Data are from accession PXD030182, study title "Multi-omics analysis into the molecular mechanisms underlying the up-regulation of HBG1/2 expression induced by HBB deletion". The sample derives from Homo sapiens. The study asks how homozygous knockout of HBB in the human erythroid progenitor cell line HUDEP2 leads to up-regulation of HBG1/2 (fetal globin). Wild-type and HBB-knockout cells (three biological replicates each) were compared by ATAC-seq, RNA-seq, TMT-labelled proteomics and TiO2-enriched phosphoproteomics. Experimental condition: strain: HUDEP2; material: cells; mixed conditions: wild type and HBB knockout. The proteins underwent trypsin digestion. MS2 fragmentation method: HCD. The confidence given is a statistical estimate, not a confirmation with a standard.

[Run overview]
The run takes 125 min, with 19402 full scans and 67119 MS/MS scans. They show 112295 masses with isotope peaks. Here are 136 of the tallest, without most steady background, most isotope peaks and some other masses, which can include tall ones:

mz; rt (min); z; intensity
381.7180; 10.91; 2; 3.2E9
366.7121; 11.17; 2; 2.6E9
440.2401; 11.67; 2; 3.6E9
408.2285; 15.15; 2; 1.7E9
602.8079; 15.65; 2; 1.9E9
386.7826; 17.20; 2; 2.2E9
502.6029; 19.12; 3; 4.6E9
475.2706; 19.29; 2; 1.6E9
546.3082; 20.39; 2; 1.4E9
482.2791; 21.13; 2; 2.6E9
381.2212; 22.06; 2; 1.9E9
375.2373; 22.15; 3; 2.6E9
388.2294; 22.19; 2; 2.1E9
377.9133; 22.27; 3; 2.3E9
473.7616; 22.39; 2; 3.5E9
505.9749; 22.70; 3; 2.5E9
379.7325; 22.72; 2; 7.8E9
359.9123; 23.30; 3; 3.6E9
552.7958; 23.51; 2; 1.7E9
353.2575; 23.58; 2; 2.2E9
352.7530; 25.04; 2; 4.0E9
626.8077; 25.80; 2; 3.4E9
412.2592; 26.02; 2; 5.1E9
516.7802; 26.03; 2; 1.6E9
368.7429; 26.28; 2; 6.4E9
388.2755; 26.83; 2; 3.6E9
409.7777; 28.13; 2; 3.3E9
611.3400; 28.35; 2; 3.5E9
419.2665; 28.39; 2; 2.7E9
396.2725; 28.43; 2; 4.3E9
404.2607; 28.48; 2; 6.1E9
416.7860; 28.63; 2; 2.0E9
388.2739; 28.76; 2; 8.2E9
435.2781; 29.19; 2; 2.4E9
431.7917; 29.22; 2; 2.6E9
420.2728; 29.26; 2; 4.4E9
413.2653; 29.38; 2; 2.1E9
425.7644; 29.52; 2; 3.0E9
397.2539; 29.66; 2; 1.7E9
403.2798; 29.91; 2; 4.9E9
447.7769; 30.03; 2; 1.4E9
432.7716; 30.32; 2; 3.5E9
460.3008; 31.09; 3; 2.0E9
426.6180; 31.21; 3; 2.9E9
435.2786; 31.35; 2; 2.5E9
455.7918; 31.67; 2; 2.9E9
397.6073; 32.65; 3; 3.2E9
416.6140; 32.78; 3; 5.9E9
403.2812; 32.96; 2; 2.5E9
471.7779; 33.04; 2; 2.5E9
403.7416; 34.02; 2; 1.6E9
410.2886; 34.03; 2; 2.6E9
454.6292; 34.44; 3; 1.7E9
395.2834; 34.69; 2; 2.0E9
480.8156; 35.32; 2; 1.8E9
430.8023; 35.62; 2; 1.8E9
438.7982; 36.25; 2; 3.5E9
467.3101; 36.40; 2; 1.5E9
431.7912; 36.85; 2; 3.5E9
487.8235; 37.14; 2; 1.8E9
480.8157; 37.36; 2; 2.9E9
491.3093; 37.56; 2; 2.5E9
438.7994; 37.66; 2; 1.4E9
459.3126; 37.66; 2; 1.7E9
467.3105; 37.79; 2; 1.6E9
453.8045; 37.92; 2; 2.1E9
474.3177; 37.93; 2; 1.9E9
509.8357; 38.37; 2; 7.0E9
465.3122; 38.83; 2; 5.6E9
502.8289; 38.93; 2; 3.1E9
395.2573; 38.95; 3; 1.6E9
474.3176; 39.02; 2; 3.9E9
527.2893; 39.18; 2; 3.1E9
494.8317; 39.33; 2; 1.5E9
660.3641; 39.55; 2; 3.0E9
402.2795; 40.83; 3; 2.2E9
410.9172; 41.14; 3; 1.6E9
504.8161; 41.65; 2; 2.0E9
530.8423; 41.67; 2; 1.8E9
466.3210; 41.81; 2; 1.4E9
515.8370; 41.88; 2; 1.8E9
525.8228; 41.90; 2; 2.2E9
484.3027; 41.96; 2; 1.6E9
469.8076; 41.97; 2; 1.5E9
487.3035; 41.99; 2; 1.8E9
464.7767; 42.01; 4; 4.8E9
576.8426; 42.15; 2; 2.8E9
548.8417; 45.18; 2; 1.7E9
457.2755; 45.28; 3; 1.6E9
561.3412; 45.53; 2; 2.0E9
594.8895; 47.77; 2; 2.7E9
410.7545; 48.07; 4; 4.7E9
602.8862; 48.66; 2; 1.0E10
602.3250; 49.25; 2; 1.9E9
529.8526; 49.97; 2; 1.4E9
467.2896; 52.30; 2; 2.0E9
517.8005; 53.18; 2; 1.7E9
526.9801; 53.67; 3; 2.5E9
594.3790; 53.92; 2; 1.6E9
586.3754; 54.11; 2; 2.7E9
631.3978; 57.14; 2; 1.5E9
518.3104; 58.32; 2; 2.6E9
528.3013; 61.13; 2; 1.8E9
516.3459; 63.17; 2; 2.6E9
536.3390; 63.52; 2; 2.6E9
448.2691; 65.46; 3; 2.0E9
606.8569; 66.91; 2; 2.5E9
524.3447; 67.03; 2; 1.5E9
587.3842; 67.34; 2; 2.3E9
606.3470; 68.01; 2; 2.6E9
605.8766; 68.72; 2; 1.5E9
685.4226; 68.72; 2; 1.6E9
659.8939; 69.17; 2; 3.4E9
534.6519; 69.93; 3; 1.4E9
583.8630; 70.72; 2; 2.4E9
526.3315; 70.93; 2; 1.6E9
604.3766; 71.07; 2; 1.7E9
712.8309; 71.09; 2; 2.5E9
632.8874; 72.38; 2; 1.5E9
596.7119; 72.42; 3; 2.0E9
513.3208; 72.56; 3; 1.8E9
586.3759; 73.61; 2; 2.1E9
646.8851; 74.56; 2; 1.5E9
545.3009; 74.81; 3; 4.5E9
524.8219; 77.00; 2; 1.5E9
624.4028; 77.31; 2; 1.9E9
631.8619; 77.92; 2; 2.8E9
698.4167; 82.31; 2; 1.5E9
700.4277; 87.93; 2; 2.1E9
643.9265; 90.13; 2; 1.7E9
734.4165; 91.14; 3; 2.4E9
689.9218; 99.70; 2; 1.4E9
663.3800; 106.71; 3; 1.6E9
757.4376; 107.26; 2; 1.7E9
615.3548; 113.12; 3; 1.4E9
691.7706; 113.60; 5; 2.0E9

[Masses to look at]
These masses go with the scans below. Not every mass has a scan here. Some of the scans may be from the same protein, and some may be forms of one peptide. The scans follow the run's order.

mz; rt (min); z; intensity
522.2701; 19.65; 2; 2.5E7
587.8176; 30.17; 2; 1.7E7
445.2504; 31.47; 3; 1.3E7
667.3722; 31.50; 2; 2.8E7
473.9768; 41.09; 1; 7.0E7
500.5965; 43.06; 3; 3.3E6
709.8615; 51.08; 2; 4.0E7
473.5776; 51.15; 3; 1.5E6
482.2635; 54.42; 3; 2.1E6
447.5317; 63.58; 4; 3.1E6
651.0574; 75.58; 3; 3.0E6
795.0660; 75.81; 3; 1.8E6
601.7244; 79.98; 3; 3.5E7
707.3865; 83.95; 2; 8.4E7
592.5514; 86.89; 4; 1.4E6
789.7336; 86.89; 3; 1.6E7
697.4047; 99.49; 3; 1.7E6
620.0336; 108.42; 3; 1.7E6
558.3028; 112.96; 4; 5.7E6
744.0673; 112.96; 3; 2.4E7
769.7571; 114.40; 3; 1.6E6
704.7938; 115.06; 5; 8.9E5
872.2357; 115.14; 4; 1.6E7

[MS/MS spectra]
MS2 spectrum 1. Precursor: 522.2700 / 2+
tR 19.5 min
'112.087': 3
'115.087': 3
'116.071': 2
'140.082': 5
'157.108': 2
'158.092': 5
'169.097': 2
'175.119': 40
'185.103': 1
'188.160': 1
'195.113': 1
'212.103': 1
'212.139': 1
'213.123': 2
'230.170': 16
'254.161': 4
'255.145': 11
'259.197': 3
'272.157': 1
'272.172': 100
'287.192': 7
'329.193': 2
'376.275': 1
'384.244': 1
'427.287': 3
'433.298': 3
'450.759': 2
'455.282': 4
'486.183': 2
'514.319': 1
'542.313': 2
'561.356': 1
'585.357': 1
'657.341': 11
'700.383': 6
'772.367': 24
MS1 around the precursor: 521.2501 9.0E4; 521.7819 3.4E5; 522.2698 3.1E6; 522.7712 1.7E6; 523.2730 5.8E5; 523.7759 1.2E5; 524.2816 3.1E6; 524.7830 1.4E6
Assignment: (tmt)-GPASDDPR (99%)
From: Protein kinase C beta type (PRKCB, P05771)
Labelled peaks:
272.172	y2+
175.119	y1+
772.367	b6+
230.170	whole tag
657.341	b5+
255.145	y2-NH3+
287.192	b1+
158.092	y1-NH3+
254.161	y2-H2O+
455.282	b3+
112.087	imm R-NH3
427.287	a3+
259.197	a1+
542.313	b4+
486.183	internal PASDD
157.108	y1-H2O+
169.097	internal PA
514.319	a4+
384.244	b2+

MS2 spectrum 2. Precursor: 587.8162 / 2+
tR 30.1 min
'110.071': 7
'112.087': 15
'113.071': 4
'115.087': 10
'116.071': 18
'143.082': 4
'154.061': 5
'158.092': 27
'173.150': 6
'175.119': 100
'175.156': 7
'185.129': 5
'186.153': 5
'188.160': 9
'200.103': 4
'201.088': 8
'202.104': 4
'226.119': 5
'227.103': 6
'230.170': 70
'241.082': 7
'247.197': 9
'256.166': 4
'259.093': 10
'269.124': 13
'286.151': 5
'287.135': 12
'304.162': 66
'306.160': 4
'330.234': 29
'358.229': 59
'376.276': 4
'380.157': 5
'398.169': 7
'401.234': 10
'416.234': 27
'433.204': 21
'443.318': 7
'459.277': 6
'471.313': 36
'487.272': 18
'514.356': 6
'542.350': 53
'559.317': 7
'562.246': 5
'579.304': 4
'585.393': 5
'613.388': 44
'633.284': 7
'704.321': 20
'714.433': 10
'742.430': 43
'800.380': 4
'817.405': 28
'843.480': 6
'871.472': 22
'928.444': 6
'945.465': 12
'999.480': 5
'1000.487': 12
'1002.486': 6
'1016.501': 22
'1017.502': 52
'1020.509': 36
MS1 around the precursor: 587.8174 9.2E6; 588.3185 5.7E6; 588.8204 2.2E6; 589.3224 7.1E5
Assignment: (tmt)-QLAAEEER (99%)
From: Plectin (PLEC, Q15149)
Labelled peaks:
175.119	y1+
230.170	whole tag
304.162	y2+
358.229	b1+
542.350	b3+
613.388	b4+
742.430	b5+
471.313	b2+
330.234	a1+
817.405	y7+
158.092	y1-NH3+
871.472	b6+
433.204	y3+
704.321	y6+
112.087	imm R-NH3
287.135	y2-NH3+
259.093	internal EE
115.087	internal AA-CO
714.433	a5+
201.088	internal AE
443.318	a2+
633.284	y5+
241.082	internal EE-H2O
843.480	a6+
514.356	a3+
585.393	a4+
185.129	internal LA
562.246	y4+
286.151	y2-H2O+
800.380	y7-NH3+
256.166	internal LAA
579.304	p-NH3++
143.082	internal AA

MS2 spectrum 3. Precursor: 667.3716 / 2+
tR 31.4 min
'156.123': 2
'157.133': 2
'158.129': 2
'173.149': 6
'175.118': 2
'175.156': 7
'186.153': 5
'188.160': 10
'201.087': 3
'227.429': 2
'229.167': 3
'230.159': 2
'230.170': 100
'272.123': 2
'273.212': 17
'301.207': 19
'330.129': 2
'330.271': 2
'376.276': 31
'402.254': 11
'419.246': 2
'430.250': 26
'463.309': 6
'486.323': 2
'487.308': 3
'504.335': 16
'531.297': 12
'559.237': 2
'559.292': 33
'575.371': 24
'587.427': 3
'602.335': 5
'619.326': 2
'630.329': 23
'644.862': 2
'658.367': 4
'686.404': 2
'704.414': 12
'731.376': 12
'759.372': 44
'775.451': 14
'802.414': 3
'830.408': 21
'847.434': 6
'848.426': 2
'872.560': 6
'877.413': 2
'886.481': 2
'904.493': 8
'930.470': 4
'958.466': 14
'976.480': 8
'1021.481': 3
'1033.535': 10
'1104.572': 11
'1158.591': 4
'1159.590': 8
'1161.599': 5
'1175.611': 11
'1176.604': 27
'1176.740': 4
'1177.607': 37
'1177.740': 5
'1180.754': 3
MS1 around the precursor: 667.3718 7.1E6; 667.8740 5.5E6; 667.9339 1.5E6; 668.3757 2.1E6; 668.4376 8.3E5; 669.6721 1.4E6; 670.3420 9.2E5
Assignment: (tmt)-AEEAEAQK(tmt) (99%)
From: Plectin (PLEC, Q15149)
Labelled peaks:
230.170	whole tag
759.372	b5+
559.292	b3+
376.276	y1+
430.250	b2+
575.371	y3+
630.329	b4+
830.408	b6+
301.207	b1+
273.212	a1+
504.335	y2+
775.451	y5+
958.466	b7+
531.297	a3+
704.414	y4+
731.376	a5+
402.254	a2+
1033.535	y7+
904.493	y6+
602.335	a4+
930.470	a7+
658.367	p-H2O++
201.087	internal EA
487.308	y2-NH3+
802.414	a6+
486.323	y2-H2O+
686.404	y4-H2O+
330.129	internal EEA
886.481	y6-H2O+
272.123	internal AEA

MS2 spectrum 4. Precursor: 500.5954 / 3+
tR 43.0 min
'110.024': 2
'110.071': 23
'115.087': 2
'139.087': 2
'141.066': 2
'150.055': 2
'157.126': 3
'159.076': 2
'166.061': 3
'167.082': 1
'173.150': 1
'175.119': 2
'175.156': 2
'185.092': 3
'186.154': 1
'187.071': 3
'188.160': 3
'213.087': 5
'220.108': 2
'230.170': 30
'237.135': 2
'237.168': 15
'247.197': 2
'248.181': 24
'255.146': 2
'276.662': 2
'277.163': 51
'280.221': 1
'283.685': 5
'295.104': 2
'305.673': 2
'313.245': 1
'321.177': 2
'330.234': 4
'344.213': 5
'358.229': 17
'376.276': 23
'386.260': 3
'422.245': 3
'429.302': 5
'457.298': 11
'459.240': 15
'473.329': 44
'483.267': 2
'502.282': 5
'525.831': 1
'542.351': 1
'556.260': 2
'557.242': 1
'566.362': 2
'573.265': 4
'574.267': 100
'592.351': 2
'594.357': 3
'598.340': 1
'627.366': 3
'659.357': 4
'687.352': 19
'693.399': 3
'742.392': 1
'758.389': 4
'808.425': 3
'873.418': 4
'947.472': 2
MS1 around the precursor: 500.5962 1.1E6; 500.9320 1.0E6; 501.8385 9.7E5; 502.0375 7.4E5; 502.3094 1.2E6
Assignment: (tmt)-NDDIADGN(-nh3)PK(tmt) (75%); or other (25%)
From: Plectin (PLEC, Q15149), if the peptide is right
Labelled peaks:
574.267	b3+
277.163	y3-NH3++
473.329	y2+
230.170	whole tag
376.276	y1+
687.352	b4+
237.168	y2++
459.240	b2+
344.213	b1+
758.389	b5+
873.418	b6+
659.357	a4+
187.071	internal AD
627.366	y4+
556.260	b3-H2O+
159.076	internal AD-CO
305.673	y4-NH3++
557.242	b3-NH3+
742.392	y5+

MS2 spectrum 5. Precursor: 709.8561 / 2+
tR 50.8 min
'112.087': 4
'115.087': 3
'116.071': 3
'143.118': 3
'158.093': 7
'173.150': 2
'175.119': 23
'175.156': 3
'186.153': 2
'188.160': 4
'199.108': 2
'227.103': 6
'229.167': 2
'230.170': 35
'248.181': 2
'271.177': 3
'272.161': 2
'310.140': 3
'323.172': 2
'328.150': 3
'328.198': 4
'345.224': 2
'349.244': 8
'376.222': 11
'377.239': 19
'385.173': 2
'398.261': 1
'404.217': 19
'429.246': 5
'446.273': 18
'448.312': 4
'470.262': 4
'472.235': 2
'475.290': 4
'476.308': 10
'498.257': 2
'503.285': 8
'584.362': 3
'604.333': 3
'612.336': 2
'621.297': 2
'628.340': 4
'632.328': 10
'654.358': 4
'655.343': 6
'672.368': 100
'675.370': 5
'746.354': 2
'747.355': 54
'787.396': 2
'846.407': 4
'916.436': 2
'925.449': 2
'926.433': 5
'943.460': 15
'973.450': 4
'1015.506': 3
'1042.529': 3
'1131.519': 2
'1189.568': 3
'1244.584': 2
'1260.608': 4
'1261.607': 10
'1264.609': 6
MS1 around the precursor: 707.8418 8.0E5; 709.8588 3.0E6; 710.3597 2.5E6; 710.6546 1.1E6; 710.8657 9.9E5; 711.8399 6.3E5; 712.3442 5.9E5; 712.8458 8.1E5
Assignment: [+229.1629]-C[+71.0371]VEDPETGLR (90%)
From: Plectin (PLEC, Q15149)
Labelled peaks:
672.368	y6+
747.355	b4+
230.170	whole tag
175.119	y1+
404.217	b1+
446.273	y4+
376.222	a1+
632.328	b3+
503.285	b2+
158.093	y1-NH3+
655.343	y6-NH3+
227.103	internal PE
429.246	y4-NH3+
654.358	y6-H2O+
973.450	b6+
112.087	imm R-NH3
475.290	a2+
328.198	y3-NH3+
328.150	internal PET
271.177	y2-NH3+
310.140	internal PET-H2O
1015.506	y9+
604.333	a3+
345.224	y3+
1131.519	b8+
787.396	y7+
498.257	internal PETGL
199.108	internal PE-CO
272.161	internal TGL
385.173	internal PETG
916.436	y8+
Likely interfering peptide: (tmt)-FVPPQTSSGNR/2 at m/z 709.88, with b2+ 476.308, y6+ 621.297, y8+ 846.407, y9+ 943.460, y10+ 1042.529

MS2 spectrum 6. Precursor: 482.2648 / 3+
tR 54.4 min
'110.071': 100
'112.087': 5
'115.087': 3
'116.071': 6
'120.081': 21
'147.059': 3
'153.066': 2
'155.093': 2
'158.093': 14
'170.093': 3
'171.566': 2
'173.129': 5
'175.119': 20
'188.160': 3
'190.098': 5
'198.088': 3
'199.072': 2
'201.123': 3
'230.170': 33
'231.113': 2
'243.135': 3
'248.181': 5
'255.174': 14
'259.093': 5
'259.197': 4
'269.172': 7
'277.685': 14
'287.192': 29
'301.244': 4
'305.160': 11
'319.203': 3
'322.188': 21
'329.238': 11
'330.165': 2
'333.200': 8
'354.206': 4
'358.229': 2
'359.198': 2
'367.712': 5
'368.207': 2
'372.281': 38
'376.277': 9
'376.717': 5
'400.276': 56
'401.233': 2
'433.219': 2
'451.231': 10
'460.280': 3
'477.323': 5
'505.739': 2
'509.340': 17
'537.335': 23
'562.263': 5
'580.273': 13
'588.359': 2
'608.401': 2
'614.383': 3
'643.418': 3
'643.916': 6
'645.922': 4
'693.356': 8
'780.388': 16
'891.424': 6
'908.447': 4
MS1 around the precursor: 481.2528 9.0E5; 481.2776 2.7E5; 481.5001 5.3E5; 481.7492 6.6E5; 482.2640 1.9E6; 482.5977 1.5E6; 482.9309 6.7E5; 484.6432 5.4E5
Assignment: (tmt)-GLHQSIEEFR (99%)
From: Plectin (PLEC, Q15149)
Labelled peaks:
110.071	imm H
400.276	b2+
372.281	a2+
230.170	whole tag
287.192	b1+
537.335	b3+
120.081	imm F
322.188	y2+
175.119	y1+
509.340	a3+
780.388	y6+
158.093	y1-NH3+
580.273	y4+
305.160	y2-NH3+
451.231	y3+
693.356	y5+
333.200	b4++
269.172	b3++
891.424	y7-NH3+
173.129	internal SI-CO
367.712	b5-H2O++
259.093	internal EE
376.717	b5++
562.263	y4-H2O+
112.087	imm R-NH3
908.447	y7+
259.197	a1+
201.123	internal SI
243.135	internal IE
433.219	y3-H2O+
368.207	b5-NH3++
330.165	internal SIE

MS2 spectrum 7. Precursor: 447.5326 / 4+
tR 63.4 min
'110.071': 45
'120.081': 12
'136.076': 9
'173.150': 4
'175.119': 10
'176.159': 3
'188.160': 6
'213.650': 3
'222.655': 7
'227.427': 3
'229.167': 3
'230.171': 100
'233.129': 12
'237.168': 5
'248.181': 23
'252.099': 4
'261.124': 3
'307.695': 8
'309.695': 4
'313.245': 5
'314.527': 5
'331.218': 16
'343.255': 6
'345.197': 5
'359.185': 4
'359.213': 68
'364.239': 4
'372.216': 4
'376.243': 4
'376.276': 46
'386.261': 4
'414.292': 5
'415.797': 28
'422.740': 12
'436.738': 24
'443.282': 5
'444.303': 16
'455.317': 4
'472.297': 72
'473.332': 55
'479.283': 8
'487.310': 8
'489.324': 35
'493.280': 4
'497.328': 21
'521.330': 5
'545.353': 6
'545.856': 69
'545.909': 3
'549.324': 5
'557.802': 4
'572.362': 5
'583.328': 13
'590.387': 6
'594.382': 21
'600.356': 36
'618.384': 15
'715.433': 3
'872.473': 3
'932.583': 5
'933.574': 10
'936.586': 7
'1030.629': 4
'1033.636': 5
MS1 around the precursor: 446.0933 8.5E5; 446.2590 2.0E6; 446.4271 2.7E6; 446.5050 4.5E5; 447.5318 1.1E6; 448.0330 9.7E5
Assignment: (tmt)-EIQPPYK(tmt)PK(tmt) (99%)
From: Protein kinase C beta type (PRKCB, P05771)
Labelled peaks:
230.171	whole tag
472.297	b2+
545.856	y5++
359.213	b1+
473.332	y2+
376.276	y1+
600.356	b3+
415.797	y3++
594.382	y6++
497.328	y4++
444.303	a2+
331.218	a1+
618.384	internal PYK(tmt)
583.328	b3-NH3+
233.129	internal PY-CO
136.076	imm Y
237.168	y2++
521.330	internal YK(tmt)
572.362	a3+
455.317	y2-H2O+
364.239	y5+++
261.124	internal PY
715.433	internal PPYK(tmt)

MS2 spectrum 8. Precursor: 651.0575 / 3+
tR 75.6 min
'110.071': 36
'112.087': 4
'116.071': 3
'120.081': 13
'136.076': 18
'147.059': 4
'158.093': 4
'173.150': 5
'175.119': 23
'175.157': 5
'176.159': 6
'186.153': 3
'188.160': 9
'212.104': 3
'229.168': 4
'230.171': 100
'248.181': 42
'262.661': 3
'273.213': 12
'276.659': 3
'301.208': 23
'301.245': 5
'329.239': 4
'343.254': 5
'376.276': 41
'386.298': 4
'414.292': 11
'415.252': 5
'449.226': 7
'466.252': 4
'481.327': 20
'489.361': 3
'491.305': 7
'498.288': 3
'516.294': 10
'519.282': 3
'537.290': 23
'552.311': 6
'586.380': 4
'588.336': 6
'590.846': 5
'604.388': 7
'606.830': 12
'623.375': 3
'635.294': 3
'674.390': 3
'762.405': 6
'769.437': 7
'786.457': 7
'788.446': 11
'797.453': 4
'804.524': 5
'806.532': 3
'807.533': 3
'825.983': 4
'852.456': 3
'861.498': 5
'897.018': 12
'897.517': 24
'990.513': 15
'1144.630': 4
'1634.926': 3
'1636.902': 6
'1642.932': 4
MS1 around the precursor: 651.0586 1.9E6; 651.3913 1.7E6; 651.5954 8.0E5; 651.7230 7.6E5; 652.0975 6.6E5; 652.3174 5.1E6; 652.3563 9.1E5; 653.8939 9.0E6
Assignment: [+229.1629]-AIC[+71.0371]SSIDK[+229.1629]LDK[+229.1629] (90%)
From: Histidine--tRNA ligase, mitochondrial (HARS2, P49590)
Labelled peaks:
230.171	whole tag
376.276	y1+
301.208	b1+
481.327	y4++
990.513	b7+
273.213	a1+
414.292	b2+
788.446	b10++
604.388	y3+
491.305	y2+
769.437	y9++
588.336	b3+
762.405	b5+
386.298	a2+
586.380	y3-H2O+
825.983	y10++
674.390	b8++

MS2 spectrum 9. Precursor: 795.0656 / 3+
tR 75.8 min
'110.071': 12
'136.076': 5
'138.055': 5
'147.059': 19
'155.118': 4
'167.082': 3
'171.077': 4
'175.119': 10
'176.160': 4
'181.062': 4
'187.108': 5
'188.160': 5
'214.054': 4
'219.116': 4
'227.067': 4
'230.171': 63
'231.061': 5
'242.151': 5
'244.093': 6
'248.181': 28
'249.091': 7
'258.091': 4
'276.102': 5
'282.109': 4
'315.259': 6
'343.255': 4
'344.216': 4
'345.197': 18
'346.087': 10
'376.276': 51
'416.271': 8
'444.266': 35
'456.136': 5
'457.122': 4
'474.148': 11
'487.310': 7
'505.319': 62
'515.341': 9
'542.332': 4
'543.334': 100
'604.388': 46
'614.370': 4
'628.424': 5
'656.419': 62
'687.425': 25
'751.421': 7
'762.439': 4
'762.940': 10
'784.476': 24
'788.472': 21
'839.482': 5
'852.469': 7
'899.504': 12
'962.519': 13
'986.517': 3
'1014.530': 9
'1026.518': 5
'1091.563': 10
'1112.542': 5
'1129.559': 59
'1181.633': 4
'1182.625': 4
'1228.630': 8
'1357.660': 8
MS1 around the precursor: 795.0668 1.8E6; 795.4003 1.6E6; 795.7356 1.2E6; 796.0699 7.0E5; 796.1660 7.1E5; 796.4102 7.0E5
Assignment: [+229.1629]-DVVIQDDDVEC[+71.0371]TM[+15.9949]VEK[+229.1629] (90%)
From: Protein kinase C beta type (PRKCB, P05771) (or a close relative)
Labelled peaks:
543.334	b3+
230.171	whole tag
656.419	b4+
505.319	y2+
1129.559	b8+
376.276	y1+
604.388	y3+
444.266	b2+
687.425	y4-CH4SO+
784.476	b5+
788.472	y5-CH4SO+
345.197	b1+
962.519	y6-CH4SO+
899.504	b6+
474.148	internal QDDD
346.087	internal DDD
1091.563	y7-CH4SO+
1014.530	b7+
515.341	a3+
1357.660	b10+
1228.630	b9+
416.271	a2+
751.421	y4+
852.469	y5+
487.310	y2-H2O+
249.091	internal TM[+15.9949]
244.093	internal QD
242.151	internal IQ
1112.542	b8-NH3+
1026.518	y6+
231.061	internal DD
276.102	internal C[+71.0371]T
628.424	a4+
258.091	internal C[+71.0371]T-H2O

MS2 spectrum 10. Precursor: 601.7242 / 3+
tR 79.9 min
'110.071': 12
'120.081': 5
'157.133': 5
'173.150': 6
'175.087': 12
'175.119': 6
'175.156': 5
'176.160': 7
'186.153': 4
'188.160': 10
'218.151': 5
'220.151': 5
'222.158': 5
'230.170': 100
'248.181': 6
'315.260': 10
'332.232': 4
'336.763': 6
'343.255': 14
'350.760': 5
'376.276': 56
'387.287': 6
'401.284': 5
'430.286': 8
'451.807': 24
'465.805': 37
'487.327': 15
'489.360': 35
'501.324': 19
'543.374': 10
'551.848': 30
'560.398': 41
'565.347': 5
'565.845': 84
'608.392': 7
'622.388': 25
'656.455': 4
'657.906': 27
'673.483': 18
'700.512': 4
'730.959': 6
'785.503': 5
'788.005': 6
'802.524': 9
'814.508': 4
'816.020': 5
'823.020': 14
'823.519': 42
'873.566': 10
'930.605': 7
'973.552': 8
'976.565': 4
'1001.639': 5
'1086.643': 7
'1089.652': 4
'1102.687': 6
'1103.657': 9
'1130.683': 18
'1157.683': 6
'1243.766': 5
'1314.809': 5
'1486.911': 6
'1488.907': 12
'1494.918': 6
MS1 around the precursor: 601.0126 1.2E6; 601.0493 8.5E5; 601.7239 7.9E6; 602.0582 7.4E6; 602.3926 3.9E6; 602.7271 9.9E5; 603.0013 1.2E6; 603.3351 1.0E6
Assignment: (tmt)-LK(tmt)TEAEIALK(tmt) (99%)
From: Plectin (PLEC, Q15149)
Labelled peaks:
230.170	whole tag
565.845	b6++
376.276	y1+
560.398	y3+
465.805	b4++
489.360	y2+
657.906	b8++
622.388	b7++
501.324	b5++
673.483	y4+
1130.683	b6+
343.255	b1+
315.260	a1+
543.374	y3-NH3+
873.566	y6+
802.524	y5+
1103.657	y8+
930.605	b4+
730.959	y9++
1102.687	a6+
1314.809	b8+
350.760	b2++
1001.639	b5+
1243.766	b7+
401.284	b3++
785.503	y5-NH3+
700.512	b2+
656.455	y4-NH3+

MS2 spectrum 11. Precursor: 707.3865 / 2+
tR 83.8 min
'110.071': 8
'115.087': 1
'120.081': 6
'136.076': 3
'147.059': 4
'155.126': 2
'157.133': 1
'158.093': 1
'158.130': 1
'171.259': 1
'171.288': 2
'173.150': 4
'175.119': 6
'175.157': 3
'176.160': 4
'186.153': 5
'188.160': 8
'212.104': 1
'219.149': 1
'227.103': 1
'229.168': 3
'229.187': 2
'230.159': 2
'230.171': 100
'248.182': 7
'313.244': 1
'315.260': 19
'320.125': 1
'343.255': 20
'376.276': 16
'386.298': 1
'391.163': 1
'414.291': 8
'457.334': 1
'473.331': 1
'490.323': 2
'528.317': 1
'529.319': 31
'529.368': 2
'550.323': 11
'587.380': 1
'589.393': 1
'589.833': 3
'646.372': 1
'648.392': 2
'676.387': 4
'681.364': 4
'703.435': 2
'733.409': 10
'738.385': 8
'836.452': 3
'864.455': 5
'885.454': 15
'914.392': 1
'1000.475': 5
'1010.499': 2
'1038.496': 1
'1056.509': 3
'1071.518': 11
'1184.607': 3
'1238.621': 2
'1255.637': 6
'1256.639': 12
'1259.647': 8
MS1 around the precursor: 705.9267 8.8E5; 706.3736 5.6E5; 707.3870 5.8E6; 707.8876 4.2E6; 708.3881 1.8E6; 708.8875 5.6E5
Assignment: [+229.1629]-IADFGMC[+71.0371]K[+229.1629] (80%); or [+229.1629]-LADFGMC[+71.0371]K[+229.1629] (5%)
From: Protein kinase C beta type (PRKCB, P05771) (or a close relative)
Labelled peaks for the leading candidate:
230.171	whole tag
529.319	b3+
343.255	b1+
315.260	a1+
376.276	y1+
885.454	y5+
550.323	y2+
1071.518	y7+
733.409	b5+
738.385	y4+
414.291	b2+
120.081	imm F
1000.475	y6+
864.455	b6+
681.364	y3+
676.387	b4+
836.452	a6+
648.392	a4+
1010.499	a7+
1038.496	b7+
320.125	internal DFG
391.163	internal ADFG
386.298	a2+

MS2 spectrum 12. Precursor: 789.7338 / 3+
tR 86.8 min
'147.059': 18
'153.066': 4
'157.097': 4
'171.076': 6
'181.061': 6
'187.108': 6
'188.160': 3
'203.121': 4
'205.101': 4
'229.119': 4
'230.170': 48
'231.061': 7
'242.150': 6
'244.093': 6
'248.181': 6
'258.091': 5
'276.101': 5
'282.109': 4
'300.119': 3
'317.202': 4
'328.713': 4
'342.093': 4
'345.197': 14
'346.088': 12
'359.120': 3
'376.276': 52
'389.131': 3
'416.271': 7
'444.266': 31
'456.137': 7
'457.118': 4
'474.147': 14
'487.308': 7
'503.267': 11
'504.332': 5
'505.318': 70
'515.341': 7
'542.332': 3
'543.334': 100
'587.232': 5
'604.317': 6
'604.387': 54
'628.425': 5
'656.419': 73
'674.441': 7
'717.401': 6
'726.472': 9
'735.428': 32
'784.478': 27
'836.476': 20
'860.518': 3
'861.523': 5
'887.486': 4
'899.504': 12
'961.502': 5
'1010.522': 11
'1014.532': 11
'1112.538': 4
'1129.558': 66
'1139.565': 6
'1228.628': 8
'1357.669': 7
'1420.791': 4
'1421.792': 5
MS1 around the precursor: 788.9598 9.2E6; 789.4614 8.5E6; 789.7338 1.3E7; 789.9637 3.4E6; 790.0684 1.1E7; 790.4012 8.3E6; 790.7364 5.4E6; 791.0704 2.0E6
Relative to scan 9, this peptide measures about 16.00 Da lighter. Recurring here: that scan's b6+, b7+, b8+, b9+, b10+, y1+, y2+ and y3+. Shifted by that mass: scan 9's y4+ to 735.428, y5+ to 836.476, y6+ to 1010.522.
Assignment: [+229.1629]-DVVIQDDDVEC[+71.0371]TMVEK[+229.1629] (90%)
From: Protein kinase C beta type (PRKCB, P05771) (or a close relative)
Labelled peaks:
543.334	b3+
656.419	b4+
505.318	y2+
1129.558	b8+
604.387	y3+
376.276	y1+
230.170	whole tag
735.428	y4+
444.266	b2+
784.478	b5+
836.476	y5+
345.197	b1+
474.147	internal QDDD
346.088	internal DDD
899.504	b6+
1014.532	b7+
1010.522	y6+
1228.628	b9+
487.308	y2-H2O+
231.061	internal DD
416.271	a2+
515.341	a3+
1357.669	b10+
242.150	internal IQ
1139.565	y7+
244.093	internal QD
276.101	internal C[+71.0371]T
258.091	internal C[+71.0371]T-H2O
628.425	a4+
229.119	internal VE
1112.538	b8-NH3+
317.202	a1+
359.120	internal QDD
Likely interfering peptide: (tmt)-SADTLWGIQK(tmt)/2 at m/z 788.96, with b3+ 503.267, y2+ 504.332, b4+ 604.317, y4+ 674.441, b5+ 717.401, y5+ 860.518

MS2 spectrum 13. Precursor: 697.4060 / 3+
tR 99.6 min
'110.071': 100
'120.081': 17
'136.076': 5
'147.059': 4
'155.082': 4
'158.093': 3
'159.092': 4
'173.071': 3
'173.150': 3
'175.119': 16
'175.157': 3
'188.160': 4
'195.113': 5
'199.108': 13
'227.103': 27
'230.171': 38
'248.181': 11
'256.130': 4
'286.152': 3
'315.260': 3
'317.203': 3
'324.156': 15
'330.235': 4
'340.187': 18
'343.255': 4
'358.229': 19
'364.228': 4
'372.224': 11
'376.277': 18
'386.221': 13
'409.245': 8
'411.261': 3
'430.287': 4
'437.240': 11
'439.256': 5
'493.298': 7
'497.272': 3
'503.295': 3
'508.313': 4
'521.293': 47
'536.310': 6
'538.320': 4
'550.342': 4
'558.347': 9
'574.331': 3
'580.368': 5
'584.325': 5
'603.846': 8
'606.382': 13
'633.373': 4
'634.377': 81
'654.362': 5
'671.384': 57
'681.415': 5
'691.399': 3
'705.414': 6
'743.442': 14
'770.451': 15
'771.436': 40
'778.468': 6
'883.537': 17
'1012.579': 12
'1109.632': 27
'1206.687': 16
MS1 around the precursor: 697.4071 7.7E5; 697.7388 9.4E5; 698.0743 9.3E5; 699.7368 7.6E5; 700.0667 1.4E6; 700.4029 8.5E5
Assignment: (tmt)-QYLHLPPEIVPASLQR (99%)
From: Plectin (PLEC, Q15149)
Labelled peaks:
110.071	imm H
634.377	b3+
671.384	y6+
521.293	b2+
771.436	b4+
230.171	whole tag
1109.632	y10+
227.103	internal PE
358.229	b1+
340.187	internal PEI
883.537	y8+
175.119	y1+
1206.687	y11+
770.451	y7+
324.156	internal PPE
743.442	a4+
606.382	a3+
386.221	b4++
199.108	internal PE-CO
1012.579	y9+
437.240	internal LPPE
603.846	y11++
493.298	a2+
536.310	internal PPEIV
195.113	internal PP
136.076	imm Y
654.362	y6-NH3+
439.256	internal PEIV
330.235	a1+
256.130	internal PAS
503.295	y4+
574.331	y5+
286.152	y2-NH3+
691.399	p-H2O+++
497.272	internal PASLQ
158.093	y1-NH3+

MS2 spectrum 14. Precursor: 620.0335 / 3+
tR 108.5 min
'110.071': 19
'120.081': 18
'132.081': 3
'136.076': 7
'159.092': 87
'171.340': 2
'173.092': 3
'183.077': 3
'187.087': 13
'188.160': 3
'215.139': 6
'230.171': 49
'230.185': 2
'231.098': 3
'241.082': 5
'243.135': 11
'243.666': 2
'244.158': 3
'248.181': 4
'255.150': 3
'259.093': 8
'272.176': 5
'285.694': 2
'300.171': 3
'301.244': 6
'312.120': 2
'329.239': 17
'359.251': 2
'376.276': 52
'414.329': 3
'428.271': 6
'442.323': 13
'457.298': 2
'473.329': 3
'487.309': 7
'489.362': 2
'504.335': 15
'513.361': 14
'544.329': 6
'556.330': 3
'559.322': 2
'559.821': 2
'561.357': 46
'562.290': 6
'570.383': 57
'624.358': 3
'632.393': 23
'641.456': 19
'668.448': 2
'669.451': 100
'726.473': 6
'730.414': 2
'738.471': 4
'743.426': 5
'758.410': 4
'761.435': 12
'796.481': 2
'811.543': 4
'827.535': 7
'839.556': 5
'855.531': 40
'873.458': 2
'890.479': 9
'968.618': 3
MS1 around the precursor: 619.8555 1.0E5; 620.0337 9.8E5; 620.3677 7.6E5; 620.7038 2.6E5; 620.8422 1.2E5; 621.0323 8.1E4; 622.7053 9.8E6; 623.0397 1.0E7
Assignment: (tmt)-VIAGVWLEEAGQK(tmt) (99%)
From: Plectin (PLEC, Q15149)
Labelled peaks:
669.451	b5+
159.092	imm W
570.383	b4+
376.276	y1+
230.171	whole tag
561.357	y3+
855.531	b6+
632.393	y4+
641.456	a5+
329.239	b1+
504.335	y2+
513.361	b3+
442.323	b2+
761.435	y5+
243.135	internal LE
890.479	y6+
259.093	internal EE
827.535	a6+
487.309	y2-NH3+
544.329	y3-NH3+
301.244	a1+
215.139	internal LE-CO
743.426	y5-H2O+
272.176	internal WL-CO
241.082	internal EE-H2O
300.171	internal WL
414.329	a2+
231.098	internal EE-CO
968.618	b7+
244.158	y2-NH3++
359.251	y1-NH3+
873.458	y6-NH3+

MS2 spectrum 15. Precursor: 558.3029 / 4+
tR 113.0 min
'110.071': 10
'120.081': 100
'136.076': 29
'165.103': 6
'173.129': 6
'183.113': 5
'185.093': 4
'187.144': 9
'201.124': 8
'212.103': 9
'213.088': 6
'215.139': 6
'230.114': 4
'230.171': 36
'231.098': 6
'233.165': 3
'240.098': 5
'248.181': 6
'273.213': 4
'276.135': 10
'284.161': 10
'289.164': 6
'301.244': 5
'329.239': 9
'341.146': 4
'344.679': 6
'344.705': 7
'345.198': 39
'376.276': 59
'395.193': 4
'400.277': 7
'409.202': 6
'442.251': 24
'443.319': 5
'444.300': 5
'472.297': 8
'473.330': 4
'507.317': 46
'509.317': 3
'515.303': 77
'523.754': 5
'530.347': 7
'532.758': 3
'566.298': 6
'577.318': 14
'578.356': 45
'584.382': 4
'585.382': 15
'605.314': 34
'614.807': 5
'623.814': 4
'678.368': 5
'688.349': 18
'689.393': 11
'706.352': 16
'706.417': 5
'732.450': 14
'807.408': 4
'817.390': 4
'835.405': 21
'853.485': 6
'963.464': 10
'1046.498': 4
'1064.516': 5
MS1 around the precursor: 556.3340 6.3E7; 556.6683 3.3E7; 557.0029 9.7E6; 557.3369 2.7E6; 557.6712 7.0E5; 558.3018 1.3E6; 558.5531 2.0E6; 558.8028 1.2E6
Assignment: (tmt)-DPYTEQTISLFQAMK(tmt) (99%)
From: Plectin (PLEC, Q15149)
Labelled peaks:
120.081	imm F
376.276	y1+
507.317	y2+
578.356	y3+
345.198	b1+
230.171	whole tag
605.314	b3+
136.076	imm Y
442.251	b2+
835.405	b5+
688.349	b4-H2O+
577.318	a3+
689.393	y4-NH3+
276.135	internal FQ
963.464	b6+
187.144	internal TI-CO
212.103	internal QT-H2O
201.124	internal IS
173.129	internal IS-CO
853.485	y5+
213.088	internal TE-H2O
231.098	internal TE
215.139	internal TI
706.417	y4+
1064.516	b7+
183.113	internal IS-H2O
817.390	b5-H2O+
1046.498	b7-H2O+
807.408	a5+
230.114	internal QT

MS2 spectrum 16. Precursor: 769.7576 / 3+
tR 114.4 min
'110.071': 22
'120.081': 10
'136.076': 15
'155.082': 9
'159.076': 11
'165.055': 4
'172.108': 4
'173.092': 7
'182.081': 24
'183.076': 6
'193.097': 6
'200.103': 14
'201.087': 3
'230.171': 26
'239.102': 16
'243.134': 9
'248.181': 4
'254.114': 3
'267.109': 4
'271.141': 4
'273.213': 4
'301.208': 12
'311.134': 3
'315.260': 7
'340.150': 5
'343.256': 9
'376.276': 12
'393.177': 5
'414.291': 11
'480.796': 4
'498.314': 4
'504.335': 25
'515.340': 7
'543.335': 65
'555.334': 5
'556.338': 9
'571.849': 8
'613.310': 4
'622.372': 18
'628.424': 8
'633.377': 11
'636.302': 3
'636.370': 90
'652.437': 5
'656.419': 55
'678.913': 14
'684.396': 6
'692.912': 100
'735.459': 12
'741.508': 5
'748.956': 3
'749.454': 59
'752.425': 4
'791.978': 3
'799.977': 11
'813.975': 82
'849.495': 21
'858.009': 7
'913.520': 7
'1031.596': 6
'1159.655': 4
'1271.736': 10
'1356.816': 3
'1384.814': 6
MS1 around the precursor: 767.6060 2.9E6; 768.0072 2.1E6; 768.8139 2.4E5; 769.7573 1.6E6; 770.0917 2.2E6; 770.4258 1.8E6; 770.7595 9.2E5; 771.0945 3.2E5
Assignment: (tmt)-GIIRPGTAFELLEAQAATGY (98%)
From: Plectin (PLEC, Q15149)
Labelled peaks:
692.912	b11++
636.370	b10++
813.975	b13++
749.454	b12++
230.171	whole tag
182.081	y1+
849.495	b14++
239.102	y2+
136.076	imm Y
200.103	internal AQ
159.076	internal GT
1271.736	b10+
120.081	imm F
155.082	internal PG
243.134	internal EL
571.849	b9++
173.092	internal TA
913.520	b15++
183.076	internal EA-H2O
1384.814	b11+
684.396	b11-NH3++
340.150	y3+
652.437	b4-NH3+
393.177	y4-H2O+
271.141	internal AQA
172.108	internal AQ-CO
498.314	b8++
1356.816	a11+
201.087	internal EA

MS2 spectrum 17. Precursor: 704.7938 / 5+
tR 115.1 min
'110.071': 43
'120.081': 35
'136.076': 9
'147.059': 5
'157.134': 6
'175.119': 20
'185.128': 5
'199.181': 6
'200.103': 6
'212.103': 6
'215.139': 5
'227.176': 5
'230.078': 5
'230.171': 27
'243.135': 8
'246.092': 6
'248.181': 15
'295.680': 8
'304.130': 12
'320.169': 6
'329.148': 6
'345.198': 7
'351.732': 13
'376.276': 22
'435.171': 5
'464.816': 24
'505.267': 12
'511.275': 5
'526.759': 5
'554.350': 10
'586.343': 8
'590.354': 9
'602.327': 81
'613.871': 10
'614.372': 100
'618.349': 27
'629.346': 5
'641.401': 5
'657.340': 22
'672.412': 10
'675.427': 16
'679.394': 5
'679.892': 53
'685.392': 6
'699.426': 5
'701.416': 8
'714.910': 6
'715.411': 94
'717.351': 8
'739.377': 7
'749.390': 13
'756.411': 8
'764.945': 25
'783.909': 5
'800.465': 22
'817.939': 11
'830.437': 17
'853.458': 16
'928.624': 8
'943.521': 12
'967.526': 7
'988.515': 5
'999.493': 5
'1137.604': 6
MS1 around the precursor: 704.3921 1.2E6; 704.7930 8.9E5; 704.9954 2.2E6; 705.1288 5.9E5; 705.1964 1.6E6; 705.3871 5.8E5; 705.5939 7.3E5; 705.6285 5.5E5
Assignment: (tmt)-K(tmt)DLLPSDMAVALLEAQAGTGHIIDPATSAR (90%)
From: Plectin (PLEC, Q15149)
Labelled peaks:
614.372	b7++
715.411	b9++
602.327	y6+
679.892	b8++
110.071	imm H
230.171	whole tag
764.945	b10++
464.816	b4++
800.465	b11++
175.119	y1+
830.437	y8+
351.732	b2++
943.521	y9+
717.351	y7+
243.135	internal LE
928.624	b4+
739.377	y15-NH3++
1137.604	y11+
200.103	internal AQ
199.181	internal LL-CO
329.148	internal EAQ
157.134	internal AL-CO
215.139	internal LE-CO
227.176	internal LL
185.128	internal AL

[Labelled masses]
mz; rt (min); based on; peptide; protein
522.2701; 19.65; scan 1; (tmt)-GPASDDPR; PRKCB
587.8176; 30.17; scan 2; (tmt)-QLAAEEER; PLEC
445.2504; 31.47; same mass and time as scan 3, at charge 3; (tmt)-AEEAEAQK(tmt); PLEC
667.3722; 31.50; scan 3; (tmt)-AEEAEAQK(tmt); PLEC
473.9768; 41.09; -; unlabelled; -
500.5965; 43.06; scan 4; (tmt)-NDDIADGN(-nh3)PK(tmt) (uncertain); PLEC, if the peptide is right
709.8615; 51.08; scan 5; [+229.1629]-C[+71.0371]VEDPETGLR; PLEC
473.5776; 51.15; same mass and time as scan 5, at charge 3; [+229.1629]-C[+71.0371]VEDPETGLR; PLEC
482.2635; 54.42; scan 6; (tmt)-GLHQSIEEFR; PLEC
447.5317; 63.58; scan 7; (tmt)-EIQPPYK(tmt)PK(tmt); PRKCB
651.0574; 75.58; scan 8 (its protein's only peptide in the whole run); [+229.1629]-AIC[+71.0371]SSIDK[+229.1629]LDK[+229.1629]; HARS2 (rests on one peptide)
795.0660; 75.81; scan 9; [+229.1629]-DVVIQDDDVEC[+71.0371]TM[+15.9949]VEK[+229.1629]; PRKCB (or a close relative)
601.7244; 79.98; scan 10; (tmt)-LK(tmt)TEAEIALK(tmt); PLEC
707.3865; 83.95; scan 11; [+229.1629]-IADFGMC[+71.0371]K[+229.1629] (I or L uncertain); PRKCB (or a close relative)
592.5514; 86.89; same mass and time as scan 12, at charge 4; [+229.1629]-DVVIQDDDVEC[+71.0371]TMVEK[+229.1629]; PRKCB (or a close relative)
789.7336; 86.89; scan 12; [+229.1629]-DVVIQDDDVEC[+71.0371]TMVEK[+229.1629]; PRKCB (or a close relative)
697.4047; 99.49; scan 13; (tmt)-QYLHLPPEIVPASLQR; PLEC
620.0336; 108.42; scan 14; (tmt)-VIAGVWLEEAGQK(tmt); PLEC
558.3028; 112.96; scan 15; (tmt)-DPYTEQTISLFQAMK(tmt); PLEC
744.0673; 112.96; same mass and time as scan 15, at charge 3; (tmt)-DPYTEQTISLFQAMK(tmt); PLEC
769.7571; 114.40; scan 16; (tmt)-GIIRPGTAFELLEAQAATGY; PLEC
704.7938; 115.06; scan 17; (tmt)-K(tmt)DLLPSDMAVALLEAQAGTGHIIDPATSAR; PLEC
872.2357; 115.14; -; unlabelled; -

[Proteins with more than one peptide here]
- Scans 1, 7, 9, 11 and 12: 4 peptides of Protein kinase C beta type (PRKCB, P05771). These scans cover residues 92-99, 376-391, 482-489 and 612-620 of its 671 residues. 2 of the peptides could also come from a close relative.
- Scans 2, 3, 5, 6, 10, 13, 14, 15, 16 and 17: 10 peptides of Plectin (PLEC, Q15149). These scans cover residues 84-99, 697-706, 1619-1626, 1985-1994, 2111-2118, 3162-3174, 3183-3212, 3667-3676, 3910-3924 and 4093-4112 of its 4684 residues. Scan 4 may belong here too.